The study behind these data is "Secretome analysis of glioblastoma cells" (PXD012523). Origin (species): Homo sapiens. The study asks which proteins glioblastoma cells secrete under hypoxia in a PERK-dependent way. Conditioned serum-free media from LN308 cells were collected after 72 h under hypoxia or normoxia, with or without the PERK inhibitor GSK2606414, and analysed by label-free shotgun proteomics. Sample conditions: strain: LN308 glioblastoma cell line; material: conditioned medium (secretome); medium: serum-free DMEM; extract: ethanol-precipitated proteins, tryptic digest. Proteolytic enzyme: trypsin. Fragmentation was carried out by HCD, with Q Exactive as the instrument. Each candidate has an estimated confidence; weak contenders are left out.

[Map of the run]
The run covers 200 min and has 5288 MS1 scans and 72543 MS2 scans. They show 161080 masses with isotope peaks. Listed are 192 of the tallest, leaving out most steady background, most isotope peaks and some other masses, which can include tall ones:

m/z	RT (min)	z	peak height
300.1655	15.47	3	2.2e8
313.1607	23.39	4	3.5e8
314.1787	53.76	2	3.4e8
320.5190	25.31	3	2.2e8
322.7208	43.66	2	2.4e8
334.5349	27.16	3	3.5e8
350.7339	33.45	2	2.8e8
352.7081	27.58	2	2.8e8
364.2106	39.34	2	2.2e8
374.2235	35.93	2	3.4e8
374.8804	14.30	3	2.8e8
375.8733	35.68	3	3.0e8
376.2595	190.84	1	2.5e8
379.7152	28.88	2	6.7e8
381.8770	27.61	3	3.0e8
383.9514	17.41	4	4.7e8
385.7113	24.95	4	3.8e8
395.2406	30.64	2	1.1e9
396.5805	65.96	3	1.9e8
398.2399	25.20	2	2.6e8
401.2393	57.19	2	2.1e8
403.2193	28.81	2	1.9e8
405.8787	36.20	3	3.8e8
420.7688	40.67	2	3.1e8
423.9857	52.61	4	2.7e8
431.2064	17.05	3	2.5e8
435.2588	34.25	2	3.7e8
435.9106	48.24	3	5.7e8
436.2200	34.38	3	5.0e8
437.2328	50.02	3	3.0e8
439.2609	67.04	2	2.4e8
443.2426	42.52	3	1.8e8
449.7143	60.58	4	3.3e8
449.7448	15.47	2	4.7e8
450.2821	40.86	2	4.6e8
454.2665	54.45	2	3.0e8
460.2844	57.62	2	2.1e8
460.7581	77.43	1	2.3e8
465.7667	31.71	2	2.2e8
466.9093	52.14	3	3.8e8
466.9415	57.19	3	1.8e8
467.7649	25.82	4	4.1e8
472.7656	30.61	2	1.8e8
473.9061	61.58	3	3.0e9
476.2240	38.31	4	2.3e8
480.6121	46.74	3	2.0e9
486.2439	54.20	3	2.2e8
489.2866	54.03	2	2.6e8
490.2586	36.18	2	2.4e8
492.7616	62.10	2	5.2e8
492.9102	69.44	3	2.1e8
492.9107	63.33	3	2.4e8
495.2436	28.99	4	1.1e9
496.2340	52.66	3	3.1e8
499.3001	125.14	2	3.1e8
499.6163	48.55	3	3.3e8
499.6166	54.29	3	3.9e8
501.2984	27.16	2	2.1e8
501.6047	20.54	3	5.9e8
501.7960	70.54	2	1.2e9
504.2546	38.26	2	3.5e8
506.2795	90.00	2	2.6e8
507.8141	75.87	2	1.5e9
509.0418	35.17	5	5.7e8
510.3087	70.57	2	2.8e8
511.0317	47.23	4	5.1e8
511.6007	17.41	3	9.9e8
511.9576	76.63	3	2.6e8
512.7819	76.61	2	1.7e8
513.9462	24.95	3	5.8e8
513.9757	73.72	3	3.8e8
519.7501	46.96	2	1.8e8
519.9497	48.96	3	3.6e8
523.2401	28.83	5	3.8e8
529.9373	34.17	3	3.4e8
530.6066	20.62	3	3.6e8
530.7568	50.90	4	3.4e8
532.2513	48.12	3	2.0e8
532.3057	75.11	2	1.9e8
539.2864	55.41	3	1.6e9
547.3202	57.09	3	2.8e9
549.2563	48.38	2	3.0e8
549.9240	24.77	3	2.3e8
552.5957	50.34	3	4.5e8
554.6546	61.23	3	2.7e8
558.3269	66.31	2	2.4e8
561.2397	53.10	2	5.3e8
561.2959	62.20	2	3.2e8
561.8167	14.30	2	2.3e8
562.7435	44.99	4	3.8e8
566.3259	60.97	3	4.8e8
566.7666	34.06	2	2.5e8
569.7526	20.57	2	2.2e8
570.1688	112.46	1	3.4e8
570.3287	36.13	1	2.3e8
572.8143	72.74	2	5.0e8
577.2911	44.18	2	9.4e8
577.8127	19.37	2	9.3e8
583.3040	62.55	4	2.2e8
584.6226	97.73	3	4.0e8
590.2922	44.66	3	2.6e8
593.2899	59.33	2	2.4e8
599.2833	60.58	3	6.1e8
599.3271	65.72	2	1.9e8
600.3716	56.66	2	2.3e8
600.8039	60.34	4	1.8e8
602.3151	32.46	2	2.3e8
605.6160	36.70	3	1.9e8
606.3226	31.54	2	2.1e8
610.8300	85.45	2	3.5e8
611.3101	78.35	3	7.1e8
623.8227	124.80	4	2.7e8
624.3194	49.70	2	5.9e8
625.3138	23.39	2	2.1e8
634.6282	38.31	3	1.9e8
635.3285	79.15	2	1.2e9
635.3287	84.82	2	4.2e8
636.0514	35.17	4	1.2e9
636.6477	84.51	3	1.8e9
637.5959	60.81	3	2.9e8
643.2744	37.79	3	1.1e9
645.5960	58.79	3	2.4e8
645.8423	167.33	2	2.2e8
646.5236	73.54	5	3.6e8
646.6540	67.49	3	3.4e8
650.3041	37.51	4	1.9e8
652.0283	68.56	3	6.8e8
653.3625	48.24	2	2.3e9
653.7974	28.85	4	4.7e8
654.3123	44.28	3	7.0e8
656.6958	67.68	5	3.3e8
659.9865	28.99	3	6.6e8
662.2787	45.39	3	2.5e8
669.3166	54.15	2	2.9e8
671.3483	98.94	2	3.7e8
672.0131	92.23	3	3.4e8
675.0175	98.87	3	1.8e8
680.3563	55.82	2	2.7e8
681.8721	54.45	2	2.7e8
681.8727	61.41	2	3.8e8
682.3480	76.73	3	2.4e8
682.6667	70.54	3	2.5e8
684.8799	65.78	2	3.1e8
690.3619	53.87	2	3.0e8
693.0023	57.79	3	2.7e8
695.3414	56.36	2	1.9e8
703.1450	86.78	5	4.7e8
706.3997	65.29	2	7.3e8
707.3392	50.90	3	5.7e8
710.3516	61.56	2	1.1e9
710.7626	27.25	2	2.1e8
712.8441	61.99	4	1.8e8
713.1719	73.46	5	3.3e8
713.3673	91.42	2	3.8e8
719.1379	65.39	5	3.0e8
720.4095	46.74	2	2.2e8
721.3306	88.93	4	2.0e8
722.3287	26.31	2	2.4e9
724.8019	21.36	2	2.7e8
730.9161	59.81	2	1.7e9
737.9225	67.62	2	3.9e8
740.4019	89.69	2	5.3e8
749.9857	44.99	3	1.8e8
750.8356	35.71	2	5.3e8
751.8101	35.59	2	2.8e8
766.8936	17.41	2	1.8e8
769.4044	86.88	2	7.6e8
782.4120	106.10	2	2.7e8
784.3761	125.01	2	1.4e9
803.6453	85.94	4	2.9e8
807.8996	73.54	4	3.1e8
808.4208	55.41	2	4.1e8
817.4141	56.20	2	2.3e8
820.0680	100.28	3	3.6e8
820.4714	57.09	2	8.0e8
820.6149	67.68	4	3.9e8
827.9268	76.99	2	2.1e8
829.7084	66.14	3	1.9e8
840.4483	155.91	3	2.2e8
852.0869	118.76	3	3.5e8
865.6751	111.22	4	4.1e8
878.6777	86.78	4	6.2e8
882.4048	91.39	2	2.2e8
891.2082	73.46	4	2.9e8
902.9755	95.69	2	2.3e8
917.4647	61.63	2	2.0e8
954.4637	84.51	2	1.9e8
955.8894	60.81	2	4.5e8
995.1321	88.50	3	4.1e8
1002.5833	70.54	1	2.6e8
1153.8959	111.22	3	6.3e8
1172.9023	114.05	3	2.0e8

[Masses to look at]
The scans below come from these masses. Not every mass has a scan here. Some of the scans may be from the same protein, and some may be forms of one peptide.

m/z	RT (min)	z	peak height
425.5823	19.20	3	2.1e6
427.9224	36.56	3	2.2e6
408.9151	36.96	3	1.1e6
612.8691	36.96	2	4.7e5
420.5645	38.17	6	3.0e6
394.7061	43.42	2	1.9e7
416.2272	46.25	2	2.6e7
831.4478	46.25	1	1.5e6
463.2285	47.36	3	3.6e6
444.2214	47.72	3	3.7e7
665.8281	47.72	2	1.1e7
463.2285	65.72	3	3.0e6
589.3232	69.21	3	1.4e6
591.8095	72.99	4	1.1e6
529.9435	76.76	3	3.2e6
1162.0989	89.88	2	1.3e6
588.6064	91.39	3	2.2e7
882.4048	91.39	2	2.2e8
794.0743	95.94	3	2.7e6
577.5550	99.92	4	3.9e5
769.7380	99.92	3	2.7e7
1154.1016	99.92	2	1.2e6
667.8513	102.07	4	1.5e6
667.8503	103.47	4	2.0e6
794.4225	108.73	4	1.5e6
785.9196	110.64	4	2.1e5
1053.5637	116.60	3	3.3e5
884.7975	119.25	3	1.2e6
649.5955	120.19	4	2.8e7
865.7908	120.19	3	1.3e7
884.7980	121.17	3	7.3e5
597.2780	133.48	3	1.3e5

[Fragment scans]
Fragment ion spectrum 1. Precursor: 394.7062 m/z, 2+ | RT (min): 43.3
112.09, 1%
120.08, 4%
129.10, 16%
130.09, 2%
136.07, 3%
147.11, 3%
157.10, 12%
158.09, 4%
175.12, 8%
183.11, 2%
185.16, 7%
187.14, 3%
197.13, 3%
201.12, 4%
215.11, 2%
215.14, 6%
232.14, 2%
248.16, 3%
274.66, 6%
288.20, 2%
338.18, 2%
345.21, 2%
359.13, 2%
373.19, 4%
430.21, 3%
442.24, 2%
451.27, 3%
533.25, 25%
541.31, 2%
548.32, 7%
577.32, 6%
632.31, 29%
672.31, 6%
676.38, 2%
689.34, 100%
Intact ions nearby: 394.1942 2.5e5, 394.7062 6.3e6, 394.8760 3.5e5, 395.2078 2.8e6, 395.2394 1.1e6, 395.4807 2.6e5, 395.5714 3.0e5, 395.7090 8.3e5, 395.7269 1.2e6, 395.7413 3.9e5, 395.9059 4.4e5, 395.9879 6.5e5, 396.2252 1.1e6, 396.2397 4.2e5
Rank 1: VGVN[Ammonia-loss]GFGR [70%]; else something unlisted [30%]
Identified fragments: y7 689.34, y6 632.31, y5 533.25, a2 129.10, b2 157.10, y1 175.12, y7-NH3 672.31, F immonium 120.08, y1-NH3 158.09, y2 232.14, y2-NH3 215.11, int(N[Ammonia-loss]GFG) 359.13, R-NH3 immonium 112.09

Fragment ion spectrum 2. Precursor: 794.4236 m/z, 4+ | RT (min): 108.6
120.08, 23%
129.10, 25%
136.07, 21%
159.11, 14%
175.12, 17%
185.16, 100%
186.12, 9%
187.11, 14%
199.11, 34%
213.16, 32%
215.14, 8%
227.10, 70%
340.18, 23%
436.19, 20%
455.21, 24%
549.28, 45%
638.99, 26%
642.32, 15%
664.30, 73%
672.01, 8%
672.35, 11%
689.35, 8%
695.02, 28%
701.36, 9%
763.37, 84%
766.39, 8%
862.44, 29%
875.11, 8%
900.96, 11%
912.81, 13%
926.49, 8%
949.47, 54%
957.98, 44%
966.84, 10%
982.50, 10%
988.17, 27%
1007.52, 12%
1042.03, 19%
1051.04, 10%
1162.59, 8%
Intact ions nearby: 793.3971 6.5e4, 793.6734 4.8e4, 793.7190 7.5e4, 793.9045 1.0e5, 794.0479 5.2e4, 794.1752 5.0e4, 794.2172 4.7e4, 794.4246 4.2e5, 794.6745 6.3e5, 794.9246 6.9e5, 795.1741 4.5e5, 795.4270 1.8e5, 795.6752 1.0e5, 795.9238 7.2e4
Rank 1: VIPELN[Deamidated]GKLTGM[Oxidation]AFRVPTANVSVVDLTC[Carbamidomethyl]R [40%]; else VIP[Oxidation]ELN[Deamidated]GKLTGMAFRVPTANVSVVDLTC[Carbamidomethyl]R [10%]; else VIPELN[Deamidated]GKLTGMAFRVP[Oxidation]TANVSVVDLTC[Carbamidomethyl]R [10%]; else VIPELNGKLTGM[Oxidation]AFRVPTAN[Deamidated]VSVVDLTC[Carbamidomethyl]R [10%]; else something unlisted [30%]
The site of the modification is ambiguous.
Identified fragments (top candidate): a2 185.16, y6 763.37, y5 664.30, int(PE) 227.10, y8 949.47, y4 549.28, int(PT) 199.11, b2 213.16, y7 862.44, y27+++ 988.17, int(PELN[Deamidated]) 455.21, int(IPE) 340.18, F immonium 120.08, y3 436.19, y1 175.12, int(VS-CO) 159.11, int(VS) 187.11, y25+++ 912.81, int(GK) 186.12, y24+++ 875.11, y10 1162.59, int(LT) 215.14

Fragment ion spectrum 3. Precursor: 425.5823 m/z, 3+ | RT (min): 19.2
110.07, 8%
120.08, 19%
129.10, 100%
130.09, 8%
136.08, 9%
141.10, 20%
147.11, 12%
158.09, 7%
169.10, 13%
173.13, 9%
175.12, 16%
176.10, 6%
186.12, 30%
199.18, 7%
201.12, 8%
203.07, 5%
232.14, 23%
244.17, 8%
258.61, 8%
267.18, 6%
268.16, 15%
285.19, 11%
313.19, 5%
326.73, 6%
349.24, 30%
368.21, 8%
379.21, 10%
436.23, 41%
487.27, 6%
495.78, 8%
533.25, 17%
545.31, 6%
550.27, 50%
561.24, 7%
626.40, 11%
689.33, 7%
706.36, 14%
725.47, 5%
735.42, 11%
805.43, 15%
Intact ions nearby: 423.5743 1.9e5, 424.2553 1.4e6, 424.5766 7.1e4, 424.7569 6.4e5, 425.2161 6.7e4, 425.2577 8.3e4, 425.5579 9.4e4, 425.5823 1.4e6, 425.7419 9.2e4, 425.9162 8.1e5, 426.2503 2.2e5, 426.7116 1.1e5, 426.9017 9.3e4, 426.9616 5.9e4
Rank 1: GKVK[Carbamidomethyl]VGVNGFGR [90%]
Identified fragments: y5 550.27, y4 436.23, b2 186.12, y2 232.14, F immonium 120.08, y5-NH3 533.25, y1 175.12, b3-NH3 268.16, y8 805.43, y7 706.36, b2-NH3 169.10, b6 626.40, b3 285.19, y3 379.21, y9++ 495.78, y7-NH3 689.33, y1-NH3 158.09, b3-H2O 267.18, y10++ 545.31, y9-NH3++ 487.27, b7 725.47

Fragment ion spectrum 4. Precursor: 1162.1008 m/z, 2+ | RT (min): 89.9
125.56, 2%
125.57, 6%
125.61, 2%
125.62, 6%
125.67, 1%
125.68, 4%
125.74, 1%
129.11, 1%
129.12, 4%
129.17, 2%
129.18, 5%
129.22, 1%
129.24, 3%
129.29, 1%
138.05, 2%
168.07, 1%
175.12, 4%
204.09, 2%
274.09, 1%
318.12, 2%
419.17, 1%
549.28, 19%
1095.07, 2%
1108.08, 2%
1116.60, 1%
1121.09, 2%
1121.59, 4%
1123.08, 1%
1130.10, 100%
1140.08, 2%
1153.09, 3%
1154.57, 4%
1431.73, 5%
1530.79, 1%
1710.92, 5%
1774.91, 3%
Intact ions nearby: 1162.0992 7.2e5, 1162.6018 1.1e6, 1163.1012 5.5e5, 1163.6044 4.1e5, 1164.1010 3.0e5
Rank 1: LTGM[Oxidation]AFRVPTANVSVVDLTC[Carbamidomethyl]R [60%]; else something unlisted [40%]
Identified fragments: precursor-CH4SO++ 1130.10, y4 549.28, y13 1431.73, b17-CH4SO 1710.92, y1 175.12, b17 1774.91, precursor-H2O++ 1153.09, y2-NH3 318.12, R immonium 129.11, y14 1530.79, y3-NH3 419.17

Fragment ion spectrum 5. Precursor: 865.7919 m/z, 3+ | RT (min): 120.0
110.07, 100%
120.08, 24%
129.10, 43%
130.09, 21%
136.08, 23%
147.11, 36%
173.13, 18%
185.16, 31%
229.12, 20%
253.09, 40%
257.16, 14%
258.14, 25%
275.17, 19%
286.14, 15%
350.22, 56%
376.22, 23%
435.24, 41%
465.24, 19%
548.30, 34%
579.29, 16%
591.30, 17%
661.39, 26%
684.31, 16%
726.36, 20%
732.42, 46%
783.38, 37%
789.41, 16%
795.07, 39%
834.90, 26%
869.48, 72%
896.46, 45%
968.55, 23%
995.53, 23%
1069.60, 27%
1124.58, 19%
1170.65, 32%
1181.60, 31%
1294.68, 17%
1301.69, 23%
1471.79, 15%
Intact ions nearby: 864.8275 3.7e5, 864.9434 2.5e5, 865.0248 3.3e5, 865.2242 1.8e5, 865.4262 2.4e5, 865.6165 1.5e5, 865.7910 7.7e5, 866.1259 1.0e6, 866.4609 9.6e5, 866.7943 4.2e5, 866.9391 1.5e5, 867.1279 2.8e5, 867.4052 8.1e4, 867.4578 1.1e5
Rank 1: VIHDNFGIVEGLMTTVHAITATQK [99%]
Identified fragments: H immonium 110.07, y8 869.48, b3 350.22, y7 732.42, b8 896.46, y1-H2O 129.10, y8++ 435.24, int(HD) 253.09, y22+++ 795.07, b7 783.38, y1 147.11, y5 548.30, y11 1170.65, b11 1181.60, a2 185.16, y10 1069.60, y6 661.39, y2-NH3 258.14, F immonium 120.08, y3 376.22, b9 995.53, y12 1301.69, y9 968.55, y1-NH3 130.09, int(VE) 229.12, b6 726.36, b4 465.24, b10 1124.58, y2 275.17, b12 1294.68, b11++ 591.30, b5 579.29, int(VEG) 286.14, y14 1471.79, y2-H2O 257.16

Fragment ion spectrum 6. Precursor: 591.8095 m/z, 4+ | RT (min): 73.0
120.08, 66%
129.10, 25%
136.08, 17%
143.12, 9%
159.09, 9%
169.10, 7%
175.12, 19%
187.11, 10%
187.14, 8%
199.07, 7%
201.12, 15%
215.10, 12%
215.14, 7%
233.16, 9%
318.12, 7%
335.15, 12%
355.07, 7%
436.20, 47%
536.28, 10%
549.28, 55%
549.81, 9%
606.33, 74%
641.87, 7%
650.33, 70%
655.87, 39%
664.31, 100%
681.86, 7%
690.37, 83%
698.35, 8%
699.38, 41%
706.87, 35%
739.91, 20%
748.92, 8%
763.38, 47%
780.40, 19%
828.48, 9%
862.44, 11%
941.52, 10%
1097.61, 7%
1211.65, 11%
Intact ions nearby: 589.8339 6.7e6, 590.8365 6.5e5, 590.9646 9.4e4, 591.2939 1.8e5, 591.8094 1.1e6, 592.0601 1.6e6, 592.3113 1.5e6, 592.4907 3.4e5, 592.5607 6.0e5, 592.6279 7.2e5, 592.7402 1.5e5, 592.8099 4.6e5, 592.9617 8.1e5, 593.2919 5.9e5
Rank 1: [Carbamidomethyl]-LTGMAFRVPTANVSVVDLTC[Carbamidomethyl]R [30%]; else LTGM[Carbamidomethyl]AFRVPTANVSVVDLTC[Carbamidomethyl]R [10%]; else something unlisted [60%]
The site of the modification is ambiguous.
Identified fragments (top candidate): y5 664.31, b12-NH3++ 650.33, F immonium 120.08, y4 549.28, y6 763.38, y3 436.20, y1 175.12, y2 335.15, int(VD) 215.10, y7 862.44, int(VS) 187.11, a1 143.12, int(LT-CO) 187.14, y19+++ 698.35, int(VS-H2O) 169.10, int(LT) 215.14, y2-NH3 318.12

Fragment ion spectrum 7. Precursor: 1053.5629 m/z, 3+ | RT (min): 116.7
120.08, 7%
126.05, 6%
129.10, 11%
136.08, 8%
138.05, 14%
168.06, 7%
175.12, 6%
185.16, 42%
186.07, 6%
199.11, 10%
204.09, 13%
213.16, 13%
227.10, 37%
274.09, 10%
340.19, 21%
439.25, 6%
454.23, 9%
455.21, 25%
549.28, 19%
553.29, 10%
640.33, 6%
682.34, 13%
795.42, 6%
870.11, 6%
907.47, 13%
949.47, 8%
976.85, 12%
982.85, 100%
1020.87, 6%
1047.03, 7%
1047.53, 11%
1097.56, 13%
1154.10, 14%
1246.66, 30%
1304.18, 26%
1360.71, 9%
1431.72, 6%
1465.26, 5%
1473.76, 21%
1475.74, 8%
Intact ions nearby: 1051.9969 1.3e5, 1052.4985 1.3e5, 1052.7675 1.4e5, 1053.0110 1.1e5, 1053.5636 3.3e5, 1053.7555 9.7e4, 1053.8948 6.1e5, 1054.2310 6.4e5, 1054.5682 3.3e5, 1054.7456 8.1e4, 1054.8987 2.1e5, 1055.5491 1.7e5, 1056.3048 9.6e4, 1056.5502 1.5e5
Rank 1: VIPELN[Deamidated]GKLTGMAFRVPTANVSVVDLTC[Carbamidomethyl]R [90%]
Identified fragments: y27+++ 982.85, a2 185.16, y23++ 1246.66, y24++ 1304.18, int(PELN[Deamidated]) 455.21, y27++ 1473.76, int(IPE) 340.19, y4 549.28, y21++ 1154.10, y20++ 1097.56, b2 213.16, y19++ isotope 1047.53, y25++ 1360.71, y8 949.47, y19++ 1047.03, F immonium 120.08, b4 439.25, y13 1431.72, int(PELN[Deamidated]GK) 640.33, y1 175.12, y27-NH3++ 1465.26

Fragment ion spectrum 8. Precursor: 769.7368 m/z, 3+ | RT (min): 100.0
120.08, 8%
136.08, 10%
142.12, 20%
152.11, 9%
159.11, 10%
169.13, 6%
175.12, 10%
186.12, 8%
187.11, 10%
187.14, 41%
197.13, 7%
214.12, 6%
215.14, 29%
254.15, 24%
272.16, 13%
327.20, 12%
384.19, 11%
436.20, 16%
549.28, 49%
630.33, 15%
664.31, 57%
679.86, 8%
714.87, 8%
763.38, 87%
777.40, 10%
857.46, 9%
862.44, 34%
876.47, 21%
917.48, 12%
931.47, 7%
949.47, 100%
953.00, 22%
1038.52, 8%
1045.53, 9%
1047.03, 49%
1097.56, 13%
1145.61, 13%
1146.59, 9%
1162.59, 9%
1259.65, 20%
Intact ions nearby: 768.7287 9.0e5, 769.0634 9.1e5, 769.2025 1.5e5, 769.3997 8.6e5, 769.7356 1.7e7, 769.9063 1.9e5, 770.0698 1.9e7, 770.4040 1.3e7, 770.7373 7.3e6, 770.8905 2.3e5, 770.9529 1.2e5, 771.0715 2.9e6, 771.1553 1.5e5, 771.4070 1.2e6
Compared with scan 7, the neutral mass is about 851.48 Da lighter. Recurring here: scan 7's y1, y4, y8, y19++ and y20++.
Rank 1: LTGMAFRVPTANVSVVDLTC[Carbamidomethyl]R [99%]
Identified fragments: y8 949.47, y6 763.38, y5 664.31, y19++ 1047.03, y4 549.28, a2 187.14, y7 862.44, b2 215.14, b3-H2O 254.15, y17++ 953.00, b8 876.47, b12 1259.65, y3 436.20, b12++ 630.33, y20++ 1097.56, b3 272.16, b11 1145.61, y16++ 917.48, int(PTAN) 384.19, y1 175.12, int(VS-CO) 159.11, int(VS) 187.11, b7 777.40, y10 1162.59, b14-NH3++ 714.87, F immonium 120.08, b13++ 679.86, y19-NH3++ 1038.52, int(NV-CO) 186.12, b2-H2O 197.13, y8-H2O 931.47, int(NV) 214.12

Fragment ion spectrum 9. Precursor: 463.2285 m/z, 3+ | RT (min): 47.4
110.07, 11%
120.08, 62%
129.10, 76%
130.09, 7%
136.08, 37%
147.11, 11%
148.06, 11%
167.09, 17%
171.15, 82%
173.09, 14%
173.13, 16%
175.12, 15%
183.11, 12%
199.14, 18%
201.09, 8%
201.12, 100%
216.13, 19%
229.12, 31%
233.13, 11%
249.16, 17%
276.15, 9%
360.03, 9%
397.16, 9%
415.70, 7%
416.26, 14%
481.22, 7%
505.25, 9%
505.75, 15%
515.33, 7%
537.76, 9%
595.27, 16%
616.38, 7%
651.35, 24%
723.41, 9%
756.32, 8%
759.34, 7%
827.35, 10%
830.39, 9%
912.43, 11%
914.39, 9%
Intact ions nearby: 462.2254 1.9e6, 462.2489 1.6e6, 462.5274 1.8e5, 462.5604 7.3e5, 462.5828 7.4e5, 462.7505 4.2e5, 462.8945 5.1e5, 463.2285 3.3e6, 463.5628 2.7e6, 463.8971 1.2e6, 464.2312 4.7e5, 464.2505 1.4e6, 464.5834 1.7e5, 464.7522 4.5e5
Rank 1: VVDLMAH[Carbamidomethyl]MASKE [55%]; else VVDLMAHM[Carbamidomethyl]ASKE [15%]; else something unlisted [30%]
The site of the modification is ambiguous.
Identified fragments (top candidate): a2 171.15, b2 199.14, y10++ 595.27, y3-H2O++ 173.09, H immonium 110.07, y1 148.06, y9++ 537.76, y2 276.15, int(MAH[Carbamidomethyl]) 397.16, y7 830.39, y7++ 415.70, y6 759.34, y8++ 481.22

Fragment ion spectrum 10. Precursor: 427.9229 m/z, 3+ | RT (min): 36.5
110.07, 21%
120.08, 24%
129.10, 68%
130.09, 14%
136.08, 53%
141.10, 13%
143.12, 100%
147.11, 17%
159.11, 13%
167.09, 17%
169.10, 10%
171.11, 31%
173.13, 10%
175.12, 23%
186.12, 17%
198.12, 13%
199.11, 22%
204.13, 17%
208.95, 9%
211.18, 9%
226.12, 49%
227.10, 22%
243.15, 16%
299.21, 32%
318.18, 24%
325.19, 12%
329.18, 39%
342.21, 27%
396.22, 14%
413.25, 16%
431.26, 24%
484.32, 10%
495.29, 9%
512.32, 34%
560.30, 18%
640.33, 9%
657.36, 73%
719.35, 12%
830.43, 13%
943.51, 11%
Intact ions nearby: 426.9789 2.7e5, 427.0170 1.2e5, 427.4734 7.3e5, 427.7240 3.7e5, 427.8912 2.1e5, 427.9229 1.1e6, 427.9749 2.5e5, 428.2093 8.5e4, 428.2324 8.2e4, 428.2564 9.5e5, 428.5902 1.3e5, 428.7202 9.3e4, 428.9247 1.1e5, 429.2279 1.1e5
Rank 1: [Carbamidomethyl]-AVGKVIPELNGK [45%]; else AVGK[Carbamidomethyl]VIPELNGK [30%]; else something unlisted [25%]
The site of the modification is ambiguous.
Identified fragments (top candidate): y6 657.36, y1-H2O 129.10, y6++ 329.18, b5 512.32, y4 431.26, y3 318.18, y5 560.30, y2 204.13, y1 147.11, y2-H2O 186.12, b4 413.25, y1-NH3 130.09, b4-NH3 396.22, b4-H2O++ 198.12, a5 484.32, y6-NH3 640.33, b5-NH3 495.29

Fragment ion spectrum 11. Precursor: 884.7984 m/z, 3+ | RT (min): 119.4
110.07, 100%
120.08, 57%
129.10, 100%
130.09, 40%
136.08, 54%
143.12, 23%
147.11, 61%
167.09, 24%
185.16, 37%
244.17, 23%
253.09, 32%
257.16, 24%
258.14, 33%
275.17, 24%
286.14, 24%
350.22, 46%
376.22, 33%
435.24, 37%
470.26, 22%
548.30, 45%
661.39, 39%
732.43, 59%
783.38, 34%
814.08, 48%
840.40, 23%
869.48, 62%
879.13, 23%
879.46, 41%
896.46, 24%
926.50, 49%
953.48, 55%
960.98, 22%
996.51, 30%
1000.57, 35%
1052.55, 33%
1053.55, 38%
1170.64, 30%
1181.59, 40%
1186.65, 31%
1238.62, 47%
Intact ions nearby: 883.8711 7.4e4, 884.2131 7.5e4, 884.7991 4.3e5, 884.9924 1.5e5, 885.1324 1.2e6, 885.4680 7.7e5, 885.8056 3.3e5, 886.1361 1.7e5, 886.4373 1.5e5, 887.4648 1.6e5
Rank 1: no peptide assigned

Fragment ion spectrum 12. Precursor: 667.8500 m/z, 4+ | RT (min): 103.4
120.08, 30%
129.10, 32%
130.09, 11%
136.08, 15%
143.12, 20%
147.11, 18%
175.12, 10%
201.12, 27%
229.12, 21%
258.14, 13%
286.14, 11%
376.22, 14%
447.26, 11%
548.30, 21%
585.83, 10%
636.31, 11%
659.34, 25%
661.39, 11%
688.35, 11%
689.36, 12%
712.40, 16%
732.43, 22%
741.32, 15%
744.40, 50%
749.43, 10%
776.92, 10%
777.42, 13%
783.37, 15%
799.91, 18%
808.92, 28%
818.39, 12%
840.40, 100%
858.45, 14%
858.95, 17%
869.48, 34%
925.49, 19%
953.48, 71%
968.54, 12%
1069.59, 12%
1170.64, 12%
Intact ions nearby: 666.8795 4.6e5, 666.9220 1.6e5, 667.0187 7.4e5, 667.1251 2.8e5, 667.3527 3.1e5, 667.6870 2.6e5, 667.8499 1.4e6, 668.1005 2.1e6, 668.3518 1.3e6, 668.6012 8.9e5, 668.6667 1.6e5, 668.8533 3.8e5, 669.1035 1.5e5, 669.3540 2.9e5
Against scan 5, this peptide measures about 73.02 Da heavier. Shared peaks include scan 5's y3, y5, y6, y7, y8, y9, y10 and y11.
Rank 1: [Carbamidomethyl]-VIHDNFGIVEGLM[Oxidation]TTVHAITATQK [65%]; else VIH[Carbamidomethyl]DNFGIVEGLM[Oxidation]TTVHAITATQK [10%]; else something unlisted [25%]
The site of the modification is ambiguous.
Identified fragments (top candidate): b7 840.40, b8 953.48, y14++ 744.40, y8 869.48, a1 129.10, F immonium 120.08, y15++ 808.92, int(TV) 201.12, y12++ 659.34, y7 732.43, int(VE) 229.12, y5 548.30, a8 925.49, y1 147.11, y15-H2O++ 799.91, y16++ isotope 858.95, y14-CH4SO++ 712.40, b6 783.37, y16++ 858.45, y3 376.22, y15-CH4SO++ isotope 777.42, y2-NH3 258.14, y9 968.54, y10 1069.59, y11 1170.64, int(VEG) 286.14, y6 661.39, y4 447.26, b5 636.31, y1-NH3 130.09, y11++ 585.83, y15-CH4SO++ 776.92

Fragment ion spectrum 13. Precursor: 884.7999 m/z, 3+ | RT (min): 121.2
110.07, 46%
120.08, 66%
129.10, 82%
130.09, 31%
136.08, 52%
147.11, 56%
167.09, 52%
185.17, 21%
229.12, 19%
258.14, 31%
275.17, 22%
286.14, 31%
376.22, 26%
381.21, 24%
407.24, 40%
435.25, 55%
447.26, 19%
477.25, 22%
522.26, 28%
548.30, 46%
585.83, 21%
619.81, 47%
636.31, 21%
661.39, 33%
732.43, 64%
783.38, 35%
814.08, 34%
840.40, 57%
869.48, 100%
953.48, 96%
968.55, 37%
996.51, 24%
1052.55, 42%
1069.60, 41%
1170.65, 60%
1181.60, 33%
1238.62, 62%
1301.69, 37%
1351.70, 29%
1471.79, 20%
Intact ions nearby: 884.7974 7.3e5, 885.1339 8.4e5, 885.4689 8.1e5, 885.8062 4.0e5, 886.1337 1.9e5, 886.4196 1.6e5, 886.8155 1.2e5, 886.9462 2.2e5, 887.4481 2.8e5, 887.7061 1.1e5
Rank 1: VIH[Carbamidomethyl]DNFGIVEGLMTTVHAITATQK [40%]; else [Carbamidomethyl]-VIHDNFGIVEGLMTTVHAITATQK [35%]; else something unlisted [25%]
The site of the modification is ambiguous.
Identified fragments (top candidate): y8 869.48, b8 953.48, y1-H2O 129.10, F immonium 120.08, y7 732.43, b11 1238.62, y11 1170.65, b7 840.40, y1 147.11, y8++ 435.25, b11++ 619.81, y5 548.30, H immonium 110.07, b9 1052.55, y10 1069.60, b3 407.24, y9 968.55, y12 1301.69, b6 783.38, y22+++ 814.08, b10 1181.60, y6 661.39, int(VEG) 286.14, y2-NH3 258.14, y1-NH3 130.09, b12 1351.70, b4 522.26, y3 376.22, b18++ 996.51, b8++ 477.25, y2 275.17, b5 636.31, y11++ 585.83, a2 185.17, y14 1471.79, int(VE) 229.12, y4 447.26

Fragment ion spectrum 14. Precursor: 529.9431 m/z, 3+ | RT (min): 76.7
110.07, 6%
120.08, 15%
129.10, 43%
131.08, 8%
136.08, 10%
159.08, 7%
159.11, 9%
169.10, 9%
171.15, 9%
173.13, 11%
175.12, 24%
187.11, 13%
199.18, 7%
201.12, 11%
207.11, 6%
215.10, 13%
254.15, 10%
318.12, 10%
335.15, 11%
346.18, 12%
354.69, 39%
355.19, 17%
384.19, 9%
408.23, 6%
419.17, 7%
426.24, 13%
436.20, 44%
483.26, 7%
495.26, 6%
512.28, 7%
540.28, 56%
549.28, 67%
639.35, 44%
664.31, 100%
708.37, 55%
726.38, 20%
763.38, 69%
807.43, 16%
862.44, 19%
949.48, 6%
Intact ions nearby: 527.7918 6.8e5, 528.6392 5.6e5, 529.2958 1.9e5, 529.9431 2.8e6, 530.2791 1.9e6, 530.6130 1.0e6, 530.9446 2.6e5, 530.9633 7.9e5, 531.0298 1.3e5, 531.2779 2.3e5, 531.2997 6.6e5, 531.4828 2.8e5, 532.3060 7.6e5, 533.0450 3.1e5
Compared with scan 8, this peptide measures about 719.38 Da lighter. Shared peaks include that scan's y1, y3, y4, y5, y6, y7 and y8. Moved by the same mass: scan 8's b11 to 426.24 (b4 here), b12 to 540.28 (b5 here).
Rank 1: [Carbamidomethyl]-VPTANVSVVDLTC[Carbamidomethyl]R [75%]; else something unlisted [25%]
Identified fragments: y5 664.31, y6 763.38, y4 549.28, b5 540.28, b7-H2O 708.37, y3 436.20, b6 639.35, a1 129.10, y1 175.12, b7 726.38, y7 862.44, b3 355.19, b8-H2O 807.43, int(VD) 215.10, int(VS) 187.11, b4 426.24, y2 335.15, y2-NH3 318.12, b2 254.15, int(PTAN) 384.19, int(VS-CO) 159.11, int(VS-H2O) 169.10, a5 512.28, y3-NH3 419.17, int(PTANV) 483.26, y8 949.48, b4-H2O 408.23

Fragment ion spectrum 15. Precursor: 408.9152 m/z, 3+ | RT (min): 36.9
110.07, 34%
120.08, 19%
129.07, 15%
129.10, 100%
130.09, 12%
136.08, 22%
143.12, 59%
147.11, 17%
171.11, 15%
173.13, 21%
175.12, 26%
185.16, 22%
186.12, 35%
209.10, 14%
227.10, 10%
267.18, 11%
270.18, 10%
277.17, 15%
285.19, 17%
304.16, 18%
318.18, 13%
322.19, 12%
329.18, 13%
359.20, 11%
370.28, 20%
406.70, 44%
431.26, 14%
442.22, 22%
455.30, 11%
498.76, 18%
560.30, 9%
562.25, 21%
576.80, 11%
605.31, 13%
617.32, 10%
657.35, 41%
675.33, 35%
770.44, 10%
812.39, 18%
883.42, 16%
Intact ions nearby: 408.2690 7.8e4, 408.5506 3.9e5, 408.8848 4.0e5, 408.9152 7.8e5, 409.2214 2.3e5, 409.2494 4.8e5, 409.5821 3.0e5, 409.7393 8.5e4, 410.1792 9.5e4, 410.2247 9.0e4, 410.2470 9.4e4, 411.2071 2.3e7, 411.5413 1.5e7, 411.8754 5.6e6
Rank 1: AVGKVIPELNGK [99%]
Identified fragments: y1-H2O 129.10, a2 143.12, y6 657.35, y2-H2O 186.12, int(VGK) 285.19, y1 147.11, b2 171.11, y4 431.26, y6++ 329.18, y3 318.18, y1-NH3 130.09, b5 455.30, y7 770.44, y5 560.30
Probable second peptide in the scan: AGVLAHLEEER (3+, m/z 408.55): b2 129.07, y1 175.12, y2 304.16, y4 562.25, y5 675.33, y6 812.39, y7 883.42

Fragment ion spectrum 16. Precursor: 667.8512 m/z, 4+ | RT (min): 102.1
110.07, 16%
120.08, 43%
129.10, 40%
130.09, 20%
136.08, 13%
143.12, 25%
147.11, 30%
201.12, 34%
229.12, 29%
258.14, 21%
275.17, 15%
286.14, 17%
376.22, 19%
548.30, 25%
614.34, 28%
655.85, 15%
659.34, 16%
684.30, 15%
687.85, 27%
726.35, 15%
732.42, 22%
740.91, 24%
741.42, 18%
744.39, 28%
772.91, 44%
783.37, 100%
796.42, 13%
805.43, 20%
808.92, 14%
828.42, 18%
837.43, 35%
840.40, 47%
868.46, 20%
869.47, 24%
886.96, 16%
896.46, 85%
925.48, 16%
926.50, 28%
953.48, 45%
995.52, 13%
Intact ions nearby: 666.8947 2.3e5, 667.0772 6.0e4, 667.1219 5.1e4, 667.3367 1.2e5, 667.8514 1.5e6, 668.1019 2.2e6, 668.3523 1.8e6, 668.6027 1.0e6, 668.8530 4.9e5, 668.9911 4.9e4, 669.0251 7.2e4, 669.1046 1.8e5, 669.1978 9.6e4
Against scan 5, the neutral mass is about 73.02 Da heavier. The peaks in common include scan 5's b7, b8, b9, y1, y2, y3, y5 and y7.
Rank 1: VIHDNFGIVEGLM[Oxidation]TTVH[Carbamidomethyl]AITATQK [70%]; else something unlisted [30%]
Identified fragments: b7 783.37, b8 896.46, y14++ 772.91, F immonium 120.08, y1-H2O 129.10, y15++ 837.43, int(TV) 201.12, y1 147.11, int(VE) 229.12, y11++ 614.34, y8 926.50, y13++ 744.39, y12++ 687.85, y5 548.30, y14-CH4SO++ 740.91, y7 732.42, y2-NH3 258.14, a8 868.46, y15-CH4SO++ 805.43, y1-NH3 130.09, y3 376.22, y15-H2O++ 828.42, int(VEG) 286.14, y16++ 886.96, H immonium 110.07, y12-CH4SO++ 655.85, y2 275.17, b6 726.35, b9 995.52

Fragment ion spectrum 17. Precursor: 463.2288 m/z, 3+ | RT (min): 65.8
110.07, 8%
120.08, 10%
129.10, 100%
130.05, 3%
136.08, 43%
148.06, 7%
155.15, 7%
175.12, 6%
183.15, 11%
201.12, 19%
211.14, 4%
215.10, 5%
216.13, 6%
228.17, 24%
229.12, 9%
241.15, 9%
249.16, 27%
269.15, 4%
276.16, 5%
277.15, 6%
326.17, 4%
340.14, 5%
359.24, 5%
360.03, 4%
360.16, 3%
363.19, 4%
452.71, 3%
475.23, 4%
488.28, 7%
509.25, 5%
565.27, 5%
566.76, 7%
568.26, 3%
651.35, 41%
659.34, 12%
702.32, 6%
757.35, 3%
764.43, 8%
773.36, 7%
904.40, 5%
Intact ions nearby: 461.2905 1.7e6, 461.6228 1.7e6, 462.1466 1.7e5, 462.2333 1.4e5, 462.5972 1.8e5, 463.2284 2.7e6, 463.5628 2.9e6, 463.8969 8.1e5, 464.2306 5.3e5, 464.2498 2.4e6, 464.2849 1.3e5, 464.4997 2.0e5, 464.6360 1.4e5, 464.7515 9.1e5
Rank 1: [Carbamidomethyl]-VVDLMAHMASKE [70%]; else something unlisted [30%]
Identified fragments: a1 129.10, a2 228.17, int(DL-CO) 201.12, int(DL) 229.12, H immonium 110.07, y10++ 566.76, y1 148.06, y7 773.36, int(SK) 216.13, y6 702.32, y5 565.27, int(VD) 215.10, y8 904.40, y2 276.16, y9++ 509.25, int(MAH) 340.14, y3 363.19, y1-H2O 130.05, int(DLM) 360.16, y8++ 452.71

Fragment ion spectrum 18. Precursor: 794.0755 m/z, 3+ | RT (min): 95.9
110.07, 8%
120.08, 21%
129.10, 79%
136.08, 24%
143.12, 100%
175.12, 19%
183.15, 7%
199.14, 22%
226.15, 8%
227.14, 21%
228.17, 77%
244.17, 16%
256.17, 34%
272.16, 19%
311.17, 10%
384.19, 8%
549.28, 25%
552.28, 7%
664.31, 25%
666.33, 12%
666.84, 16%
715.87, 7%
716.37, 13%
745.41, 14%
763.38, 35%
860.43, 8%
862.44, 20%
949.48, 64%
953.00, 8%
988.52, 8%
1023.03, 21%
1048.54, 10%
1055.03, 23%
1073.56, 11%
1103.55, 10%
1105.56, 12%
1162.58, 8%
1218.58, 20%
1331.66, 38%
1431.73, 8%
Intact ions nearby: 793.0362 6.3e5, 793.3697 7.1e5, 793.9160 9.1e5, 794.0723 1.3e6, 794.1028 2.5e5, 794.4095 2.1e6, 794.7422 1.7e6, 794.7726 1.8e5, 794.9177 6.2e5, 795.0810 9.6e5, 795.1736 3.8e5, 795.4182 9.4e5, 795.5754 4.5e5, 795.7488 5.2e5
Relative to scan 8, the neutral mass is about 73.02 Da heavier. Shared peaks include scan 8's y1, y4, y5, y6, y7, y10 and y17++. Moved by the same mass, divided by the ion's charge: scan 8's b12++ to 666.84, b13++ to 716.37.
Rank 1: [Carbamidomethyl]-LTGM[Oxidation]AFRVPTANVSVVDLTC[Carbamidomethyl]R [85%]; else something unlisted [15%]
Identified fragments: a1 143.12, y6 763.38, y5 664.31, y4 549.28, y19++ 1055.03, int(VV) 199.14, y19-CH4SO++ 1023.03, F immonium 120.08, y7 862.44, y1 175.12, b2 272.16, a2 244.17, b12++ 666.84, b13++ 716.37, y20++ 1105.56, y20-CH4SO++ 1073.56, b20++ 1103.55, y9 1048.54, b3-H2O 311.17, y10 1162.58, b13 1431.73, int(PTAN) 384.19, y17++ 953.00

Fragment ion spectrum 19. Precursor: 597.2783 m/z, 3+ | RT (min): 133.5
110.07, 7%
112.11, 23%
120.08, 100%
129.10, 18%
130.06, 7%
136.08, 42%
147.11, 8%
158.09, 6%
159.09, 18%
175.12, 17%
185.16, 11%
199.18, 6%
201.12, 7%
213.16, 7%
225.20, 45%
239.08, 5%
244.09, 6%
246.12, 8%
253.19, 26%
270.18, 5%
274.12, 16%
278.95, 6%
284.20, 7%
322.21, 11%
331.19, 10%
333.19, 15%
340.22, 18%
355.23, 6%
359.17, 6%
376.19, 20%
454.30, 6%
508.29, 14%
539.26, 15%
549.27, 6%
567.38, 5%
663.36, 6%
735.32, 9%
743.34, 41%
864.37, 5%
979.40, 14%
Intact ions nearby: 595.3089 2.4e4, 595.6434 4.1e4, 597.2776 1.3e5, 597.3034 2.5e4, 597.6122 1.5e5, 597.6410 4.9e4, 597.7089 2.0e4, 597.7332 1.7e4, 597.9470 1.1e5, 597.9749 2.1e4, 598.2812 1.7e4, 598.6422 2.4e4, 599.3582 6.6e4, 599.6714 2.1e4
Rank 1: [Delta:H(2)C(2)]-LISWYDNEFGYSNR [40%]; else something unlisted [60%]
Identified fragments: F immonium 120.08, a2 225.20, Y immonium 136.08, y6 743.34, b2 253.19, a1 112.11, y3 376.19, b3 340.22, W immonium 159.09, y1 175.12, int(SW) 274.12, y4 539.26, b4-H2O 508.29, b3-H2O 322.21, int(SW-CO) 246.12, int(IS) 201.12, y3-NH3 359.17, int(NE) 244.09, y1-NH3 158.09

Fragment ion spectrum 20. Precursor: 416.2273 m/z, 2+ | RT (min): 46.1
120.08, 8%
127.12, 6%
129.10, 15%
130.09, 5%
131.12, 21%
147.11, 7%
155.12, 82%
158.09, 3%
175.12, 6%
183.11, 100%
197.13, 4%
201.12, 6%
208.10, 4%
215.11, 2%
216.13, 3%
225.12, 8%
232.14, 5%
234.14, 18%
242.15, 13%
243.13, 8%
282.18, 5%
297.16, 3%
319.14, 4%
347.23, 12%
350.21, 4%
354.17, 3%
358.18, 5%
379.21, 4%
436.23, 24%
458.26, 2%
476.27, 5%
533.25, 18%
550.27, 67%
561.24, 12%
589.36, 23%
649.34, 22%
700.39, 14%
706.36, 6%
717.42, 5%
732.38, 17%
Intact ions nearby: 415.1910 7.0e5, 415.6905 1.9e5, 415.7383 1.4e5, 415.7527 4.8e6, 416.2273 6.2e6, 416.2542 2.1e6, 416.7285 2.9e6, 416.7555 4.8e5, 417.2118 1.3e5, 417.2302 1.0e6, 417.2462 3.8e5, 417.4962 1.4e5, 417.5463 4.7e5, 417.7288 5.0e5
Relative to scan 3, the neutral mass is about 443.29 Da lighter. The peaks in common include that scan's y1, y2, y3, y4, y5 and y7. Shifted by that mass: that scan's b6 to 183.11 (b2 here), b7 to 282.18 (b3 here).
Rank 1: [Delta:H(2)C(2)]-VGVNGFGR [85%]; else something unlisted [15%]
Identified fragments: b2 183.11, a2 155.12, y5 550.27, y4 436.23, y6 649.34, y5-NH3 533.25, F immonium 120.08, y7 706.36, y1 175.12, b3 282.18, y2 232.14, y3 379.21, int(NGF) 319.14, y1-NH3 158.09, y2-NH3 215.11

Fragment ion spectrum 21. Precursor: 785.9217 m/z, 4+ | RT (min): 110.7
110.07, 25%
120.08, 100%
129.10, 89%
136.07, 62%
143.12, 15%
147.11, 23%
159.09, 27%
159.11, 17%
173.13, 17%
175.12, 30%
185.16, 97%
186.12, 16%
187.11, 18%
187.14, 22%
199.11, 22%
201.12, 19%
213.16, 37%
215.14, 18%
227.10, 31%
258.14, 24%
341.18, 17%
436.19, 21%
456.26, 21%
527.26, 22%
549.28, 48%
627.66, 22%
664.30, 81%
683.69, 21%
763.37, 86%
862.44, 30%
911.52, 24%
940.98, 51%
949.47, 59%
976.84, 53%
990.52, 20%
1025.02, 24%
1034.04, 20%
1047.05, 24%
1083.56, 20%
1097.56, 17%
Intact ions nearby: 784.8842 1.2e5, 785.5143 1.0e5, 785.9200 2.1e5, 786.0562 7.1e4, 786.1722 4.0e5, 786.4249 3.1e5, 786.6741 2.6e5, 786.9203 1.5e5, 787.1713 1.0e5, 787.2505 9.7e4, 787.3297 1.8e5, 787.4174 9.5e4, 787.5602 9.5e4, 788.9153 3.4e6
Rank 1: VIPELN[Ammonia-loss]GKLTGMAFRVPTANVSVVDLTC[Carbamidomethyl]R [30%]; else something unlisted [70%]
Identified fragments: F immonium 120.08, a2 185.16, y6 763.37, y5 664.30, y8 949.47, y27+++ 976.84, y4 549.28, b2 213.16, int(PE) 227.10, y1 175.12, y7 862.44, b20++ 1047.05, int(LT-CO) 187.14, int(PT) 199.11, y3 436.19, int(LT) 215.14, int(VS) 187.11, int(VS-CO) 159.11, y20++ 1097.56, int(GK) 186.12

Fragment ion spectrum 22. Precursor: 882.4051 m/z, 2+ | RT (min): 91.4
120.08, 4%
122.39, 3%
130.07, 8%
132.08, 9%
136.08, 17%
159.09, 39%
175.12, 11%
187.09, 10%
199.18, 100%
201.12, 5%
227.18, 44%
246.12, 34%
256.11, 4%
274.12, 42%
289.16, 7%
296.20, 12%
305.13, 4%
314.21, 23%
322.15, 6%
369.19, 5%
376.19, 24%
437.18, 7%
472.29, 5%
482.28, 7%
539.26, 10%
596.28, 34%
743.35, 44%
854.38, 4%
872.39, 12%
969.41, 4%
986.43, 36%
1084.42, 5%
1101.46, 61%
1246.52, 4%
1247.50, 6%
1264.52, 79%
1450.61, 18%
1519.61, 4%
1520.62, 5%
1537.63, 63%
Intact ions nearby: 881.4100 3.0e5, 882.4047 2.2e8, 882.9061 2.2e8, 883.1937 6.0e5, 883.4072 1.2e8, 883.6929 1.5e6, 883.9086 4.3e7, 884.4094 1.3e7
Rank 1: LISWYDNEFGYSNR [99%]
Identified fragments: a2 199.18, y10 1264.52, y12 1537.63, y9 1101.46, b2 227.18, y6 743.35, int(SW) 274.12, W immonium 159.09, y8 986.43, int(SW-CO) 246.12, y5 596.28, y3 376.19, b3 314.21, y11 1450.61, Y immonium 136.08, b3-H2O 296.20, y7 872.39, y1 175.12, y4 539.26, y2 289.16, b4-H2O 482.28, int(SWY) 437.18, y10-NH3 1247.50, y9-NH3 1084.42, y12-NH3 1520.62, int(IS) 201.12, y7-H2O 854.38, y10-H2O 1246.52, F immonium 120.08, int(SW-H2O) 256.11, y8-NH3 969.41

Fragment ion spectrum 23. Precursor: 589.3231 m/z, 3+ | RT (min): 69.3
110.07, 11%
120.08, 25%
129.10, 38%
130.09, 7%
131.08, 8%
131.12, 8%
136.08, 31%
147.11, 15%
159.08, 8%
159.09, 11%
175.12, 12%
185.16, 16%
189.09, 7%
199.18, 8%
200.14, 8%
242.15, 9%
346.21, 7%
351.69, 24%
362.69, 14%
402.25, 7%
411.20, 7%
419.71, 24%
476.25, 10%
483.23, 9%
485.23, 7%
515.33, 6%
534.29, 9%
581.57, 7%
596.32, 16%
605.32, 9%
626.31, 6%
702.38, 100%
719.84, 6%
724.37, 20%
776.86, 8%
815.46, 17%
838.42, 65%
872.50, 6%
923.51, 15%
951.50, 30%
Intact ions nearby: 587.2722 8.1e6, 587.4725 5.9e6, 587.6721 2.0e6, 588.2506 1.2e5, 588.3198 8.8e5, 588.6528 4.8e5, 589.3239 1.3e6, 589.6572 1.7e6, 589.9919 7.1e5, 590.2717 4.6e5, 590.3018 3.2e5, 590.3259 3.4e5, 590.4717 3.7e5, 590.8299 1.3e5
Rank 1: [Delta:H(2)C(2)]-DGRGALQNIIPASTGAAK [65%]; else something unlisted [35%]
Identified fragments: y8 702.38, b8 838.42, y1-H2O 129.10, b9 951.50, y8++ 351.69, b8++ 419.71, b7 724.37, y9 815.46, b6 596.32, y1 147.11, a9 923.51, b7++ 362.69, b9++ 476.25, y6 534.29, int(LQ) 242.15, b5 483.23, y7 605.32, int(AS) 159.08, y2-H2O 200.14, int(AS-CO) 131.08, y4 346.21, int(PASTGA) 485.23, int(ST) 189.09, b8-NH3++ 411.20, y1-NH3 130.09

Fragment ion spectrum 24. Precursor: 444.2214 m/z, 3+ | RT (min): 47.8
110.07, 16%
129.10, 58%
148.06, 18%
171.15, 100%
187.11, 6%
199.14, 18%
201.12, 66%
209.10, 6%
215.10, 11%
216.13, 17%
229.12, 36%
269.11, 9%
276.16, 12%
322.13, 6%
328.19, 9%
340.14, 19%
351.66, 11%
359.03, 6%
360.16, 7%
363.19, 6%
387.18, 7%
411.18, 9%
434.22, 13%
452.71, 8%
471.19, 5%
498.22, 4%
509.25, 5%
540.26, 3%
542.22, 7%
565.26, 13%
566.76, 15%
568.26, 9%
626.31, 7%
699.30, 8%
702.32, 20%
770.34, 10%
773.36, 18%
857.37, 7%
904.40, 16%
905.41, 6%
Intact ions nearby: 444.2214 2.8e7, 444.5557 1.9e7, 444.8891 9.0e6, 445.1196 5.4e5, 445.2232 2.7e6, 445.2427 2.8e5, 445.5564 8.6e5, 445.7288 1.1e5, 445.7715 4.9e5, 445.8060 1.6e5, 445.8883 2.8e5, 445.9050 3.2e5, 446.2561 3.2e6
Rank 1: VVDLMAHMASKE [99%]
Identified fragments: a2 171.15, int(DL-CO) 201.12, int(DL) 229.12, y6 702.32, int(MAH) 340.14, b2 199.14, y7 773.36, y1 148.06, int(SK) 216.13, y8 904.40, H immonium 110.07, y10++ 566.76, y4 434.22, y5 565.26, y2 276.16, int(VD) 215.10, y6++ 351.66, int(VDL) 328.19, int(AHMA) 411.18, int(HM) 269.11, y8++ 452.71, int(DLM) 360.16, y7++ 387.18, y4-NH3++ 209.10, int(VD-CO) 187.11, y3 363.19, y9++ 509.25, int(MAHM) 471.19

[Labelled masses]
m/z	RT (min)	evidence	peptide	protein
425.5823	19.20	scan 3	GKVK[Carbamidomethyl]VGVNGFGR	GAPDH
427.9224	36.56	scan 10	[Carbamidomethyl]-AVGKVIPELNGK (only a guess)	GAPDH, if the peptide is right
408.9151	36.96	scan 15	AVGKVIPELNGK	GAPDH
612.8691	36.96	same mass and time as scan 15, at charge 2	AVGKVIPELNGK	GAPDH
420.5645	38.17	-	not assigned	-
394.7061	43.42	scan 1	VGVN[Ammonia-loss]GFGR (uncertain)	GAPDH, if the peptide is right
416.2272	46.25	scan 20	[Delta:H(2)C(2)]-VGVNGFGR	GAPDH
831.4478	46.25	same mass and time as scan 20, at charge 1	[Delta:H(2)C(2)]-VGVNGFGR	GAPDH
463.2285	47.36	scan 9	VVDLMAH[Carbamidomethyl]MASKE (uncertain)	GAPDH, if the peptide is right
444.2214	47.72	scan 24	VVDLMAHMASKE	GAPDH
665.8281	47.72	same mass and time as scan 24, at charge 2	VVDLMAHMASKE	GAPDH
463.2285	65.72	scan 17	[Carbamidomethyl]-VVDLMAHMASKE (uncertain)	GAPDH, if the peptide is right
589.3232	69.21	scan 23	[Delta:H(2)C(2)]-DGRGALQNIIPASTGAAK (uncertain)	GAPDH, if the peptide is right
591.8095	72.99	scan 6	[Carbamidomethyl]-LTGMAFRVPTANVSVVDLTC[Carbamidomethyl]R (only a guess)	GAPDH, if the peptide is right
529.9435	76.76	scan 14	[Carbamidomethyl]-VPTANVSVVDLTC[Carbamidomethyl]R (uncertain)	GAPDH, if the peptide is right
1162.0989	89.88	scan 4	LTGM[Oxidation]AFRVPTANVSVVDLTC[Carbamidomethyl]R (uncertain)	GAPDH, if the peptide is right
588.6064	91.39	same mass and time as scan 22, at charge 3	LISWYDNEFGYSNR	GAPDH
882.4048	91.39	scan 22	LISWYDNEFGYSNR	GAPDH
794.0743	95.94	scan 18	[Carbamidomethyl]-LTGM[Oxidation]AFRVPTANVSVVDLTC[Carbamidomethyl]R	GAPDH
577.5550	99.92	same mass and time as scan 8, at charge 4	LTGMAFRVPTANVSVVDLTC[Carbamidomethyl]R	GAPDH
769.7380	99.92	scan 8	LTGMAFRVPTANVSVVDLTC[Carbamidomethyl]R	GAPDH
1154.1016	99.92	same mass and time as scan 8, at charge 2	LTGMAFRVPTANVSVVDLTC[Carbamidomethyl]R	GAPDH
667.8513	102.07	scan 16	VIHDNFGIVEGLM[Oxidation]TTVH[Carbamidomethyl]AITATQK (uncertain)	GAPDH, if the peptide is right
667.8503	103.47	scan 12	[Carbamidomethyl]-VIHDNFGIVEGLM[Oxidation]TTVHAITATQK (uncertain)	GAPDH, if the peptide is right
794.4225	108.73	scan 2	VIPELN[Deamidated]GKLTGM[Oxidation]AFRVPTANVSVVDLTC[Carbamidomethyl]R (only a guess)	GAPDH, if the peptide is right
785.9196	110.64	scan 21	VIPELN[Ammonia-loss]GKLTGMAFRVPTANVSVVDLTC[Carbamidomethyl]R (only a guess)	GAPDH, if the peptide is right
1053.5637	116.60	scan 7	VIPELN[Deamidated]GKLTGMAFRVPTANVSVVDLTC[Carbamidomethyl]R	GAPDH
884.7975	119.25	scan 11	not assigned	-
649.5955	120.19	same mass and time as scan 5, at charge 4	VIHDNFGIVEGLMTTVHAITATQK	GAPDH
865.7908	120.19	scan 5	VIHDNFGIVEGLMTTVHAITATQK	GAPDH
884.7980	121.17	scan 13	VIH[Carbamidomethyl]DNFGIVEGLMTTVHAITATQK (only a guess)	GAPDH, if the peptide is right
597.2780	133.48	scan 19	[Delta:H(2)C(2)]-LISWYDNEFGYSNR (only a guess)	GAPDH, if the peptide is right

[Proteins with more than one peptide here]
- Scans 3, 5, 7, 8, 15, 18, 20, 22 and 24: 8 peptides of Glyceraldehyde-3-phosphate dehydrogenase (GAPDH, P04406). These scans cover residues 2-13, 163-186, 216-248 and 310-335 of its 335 residues. Scans 1, 2, 4, 6, 9, 10, 12, 13, 14, 16, 17, 19, 21 and 23 may belong here too.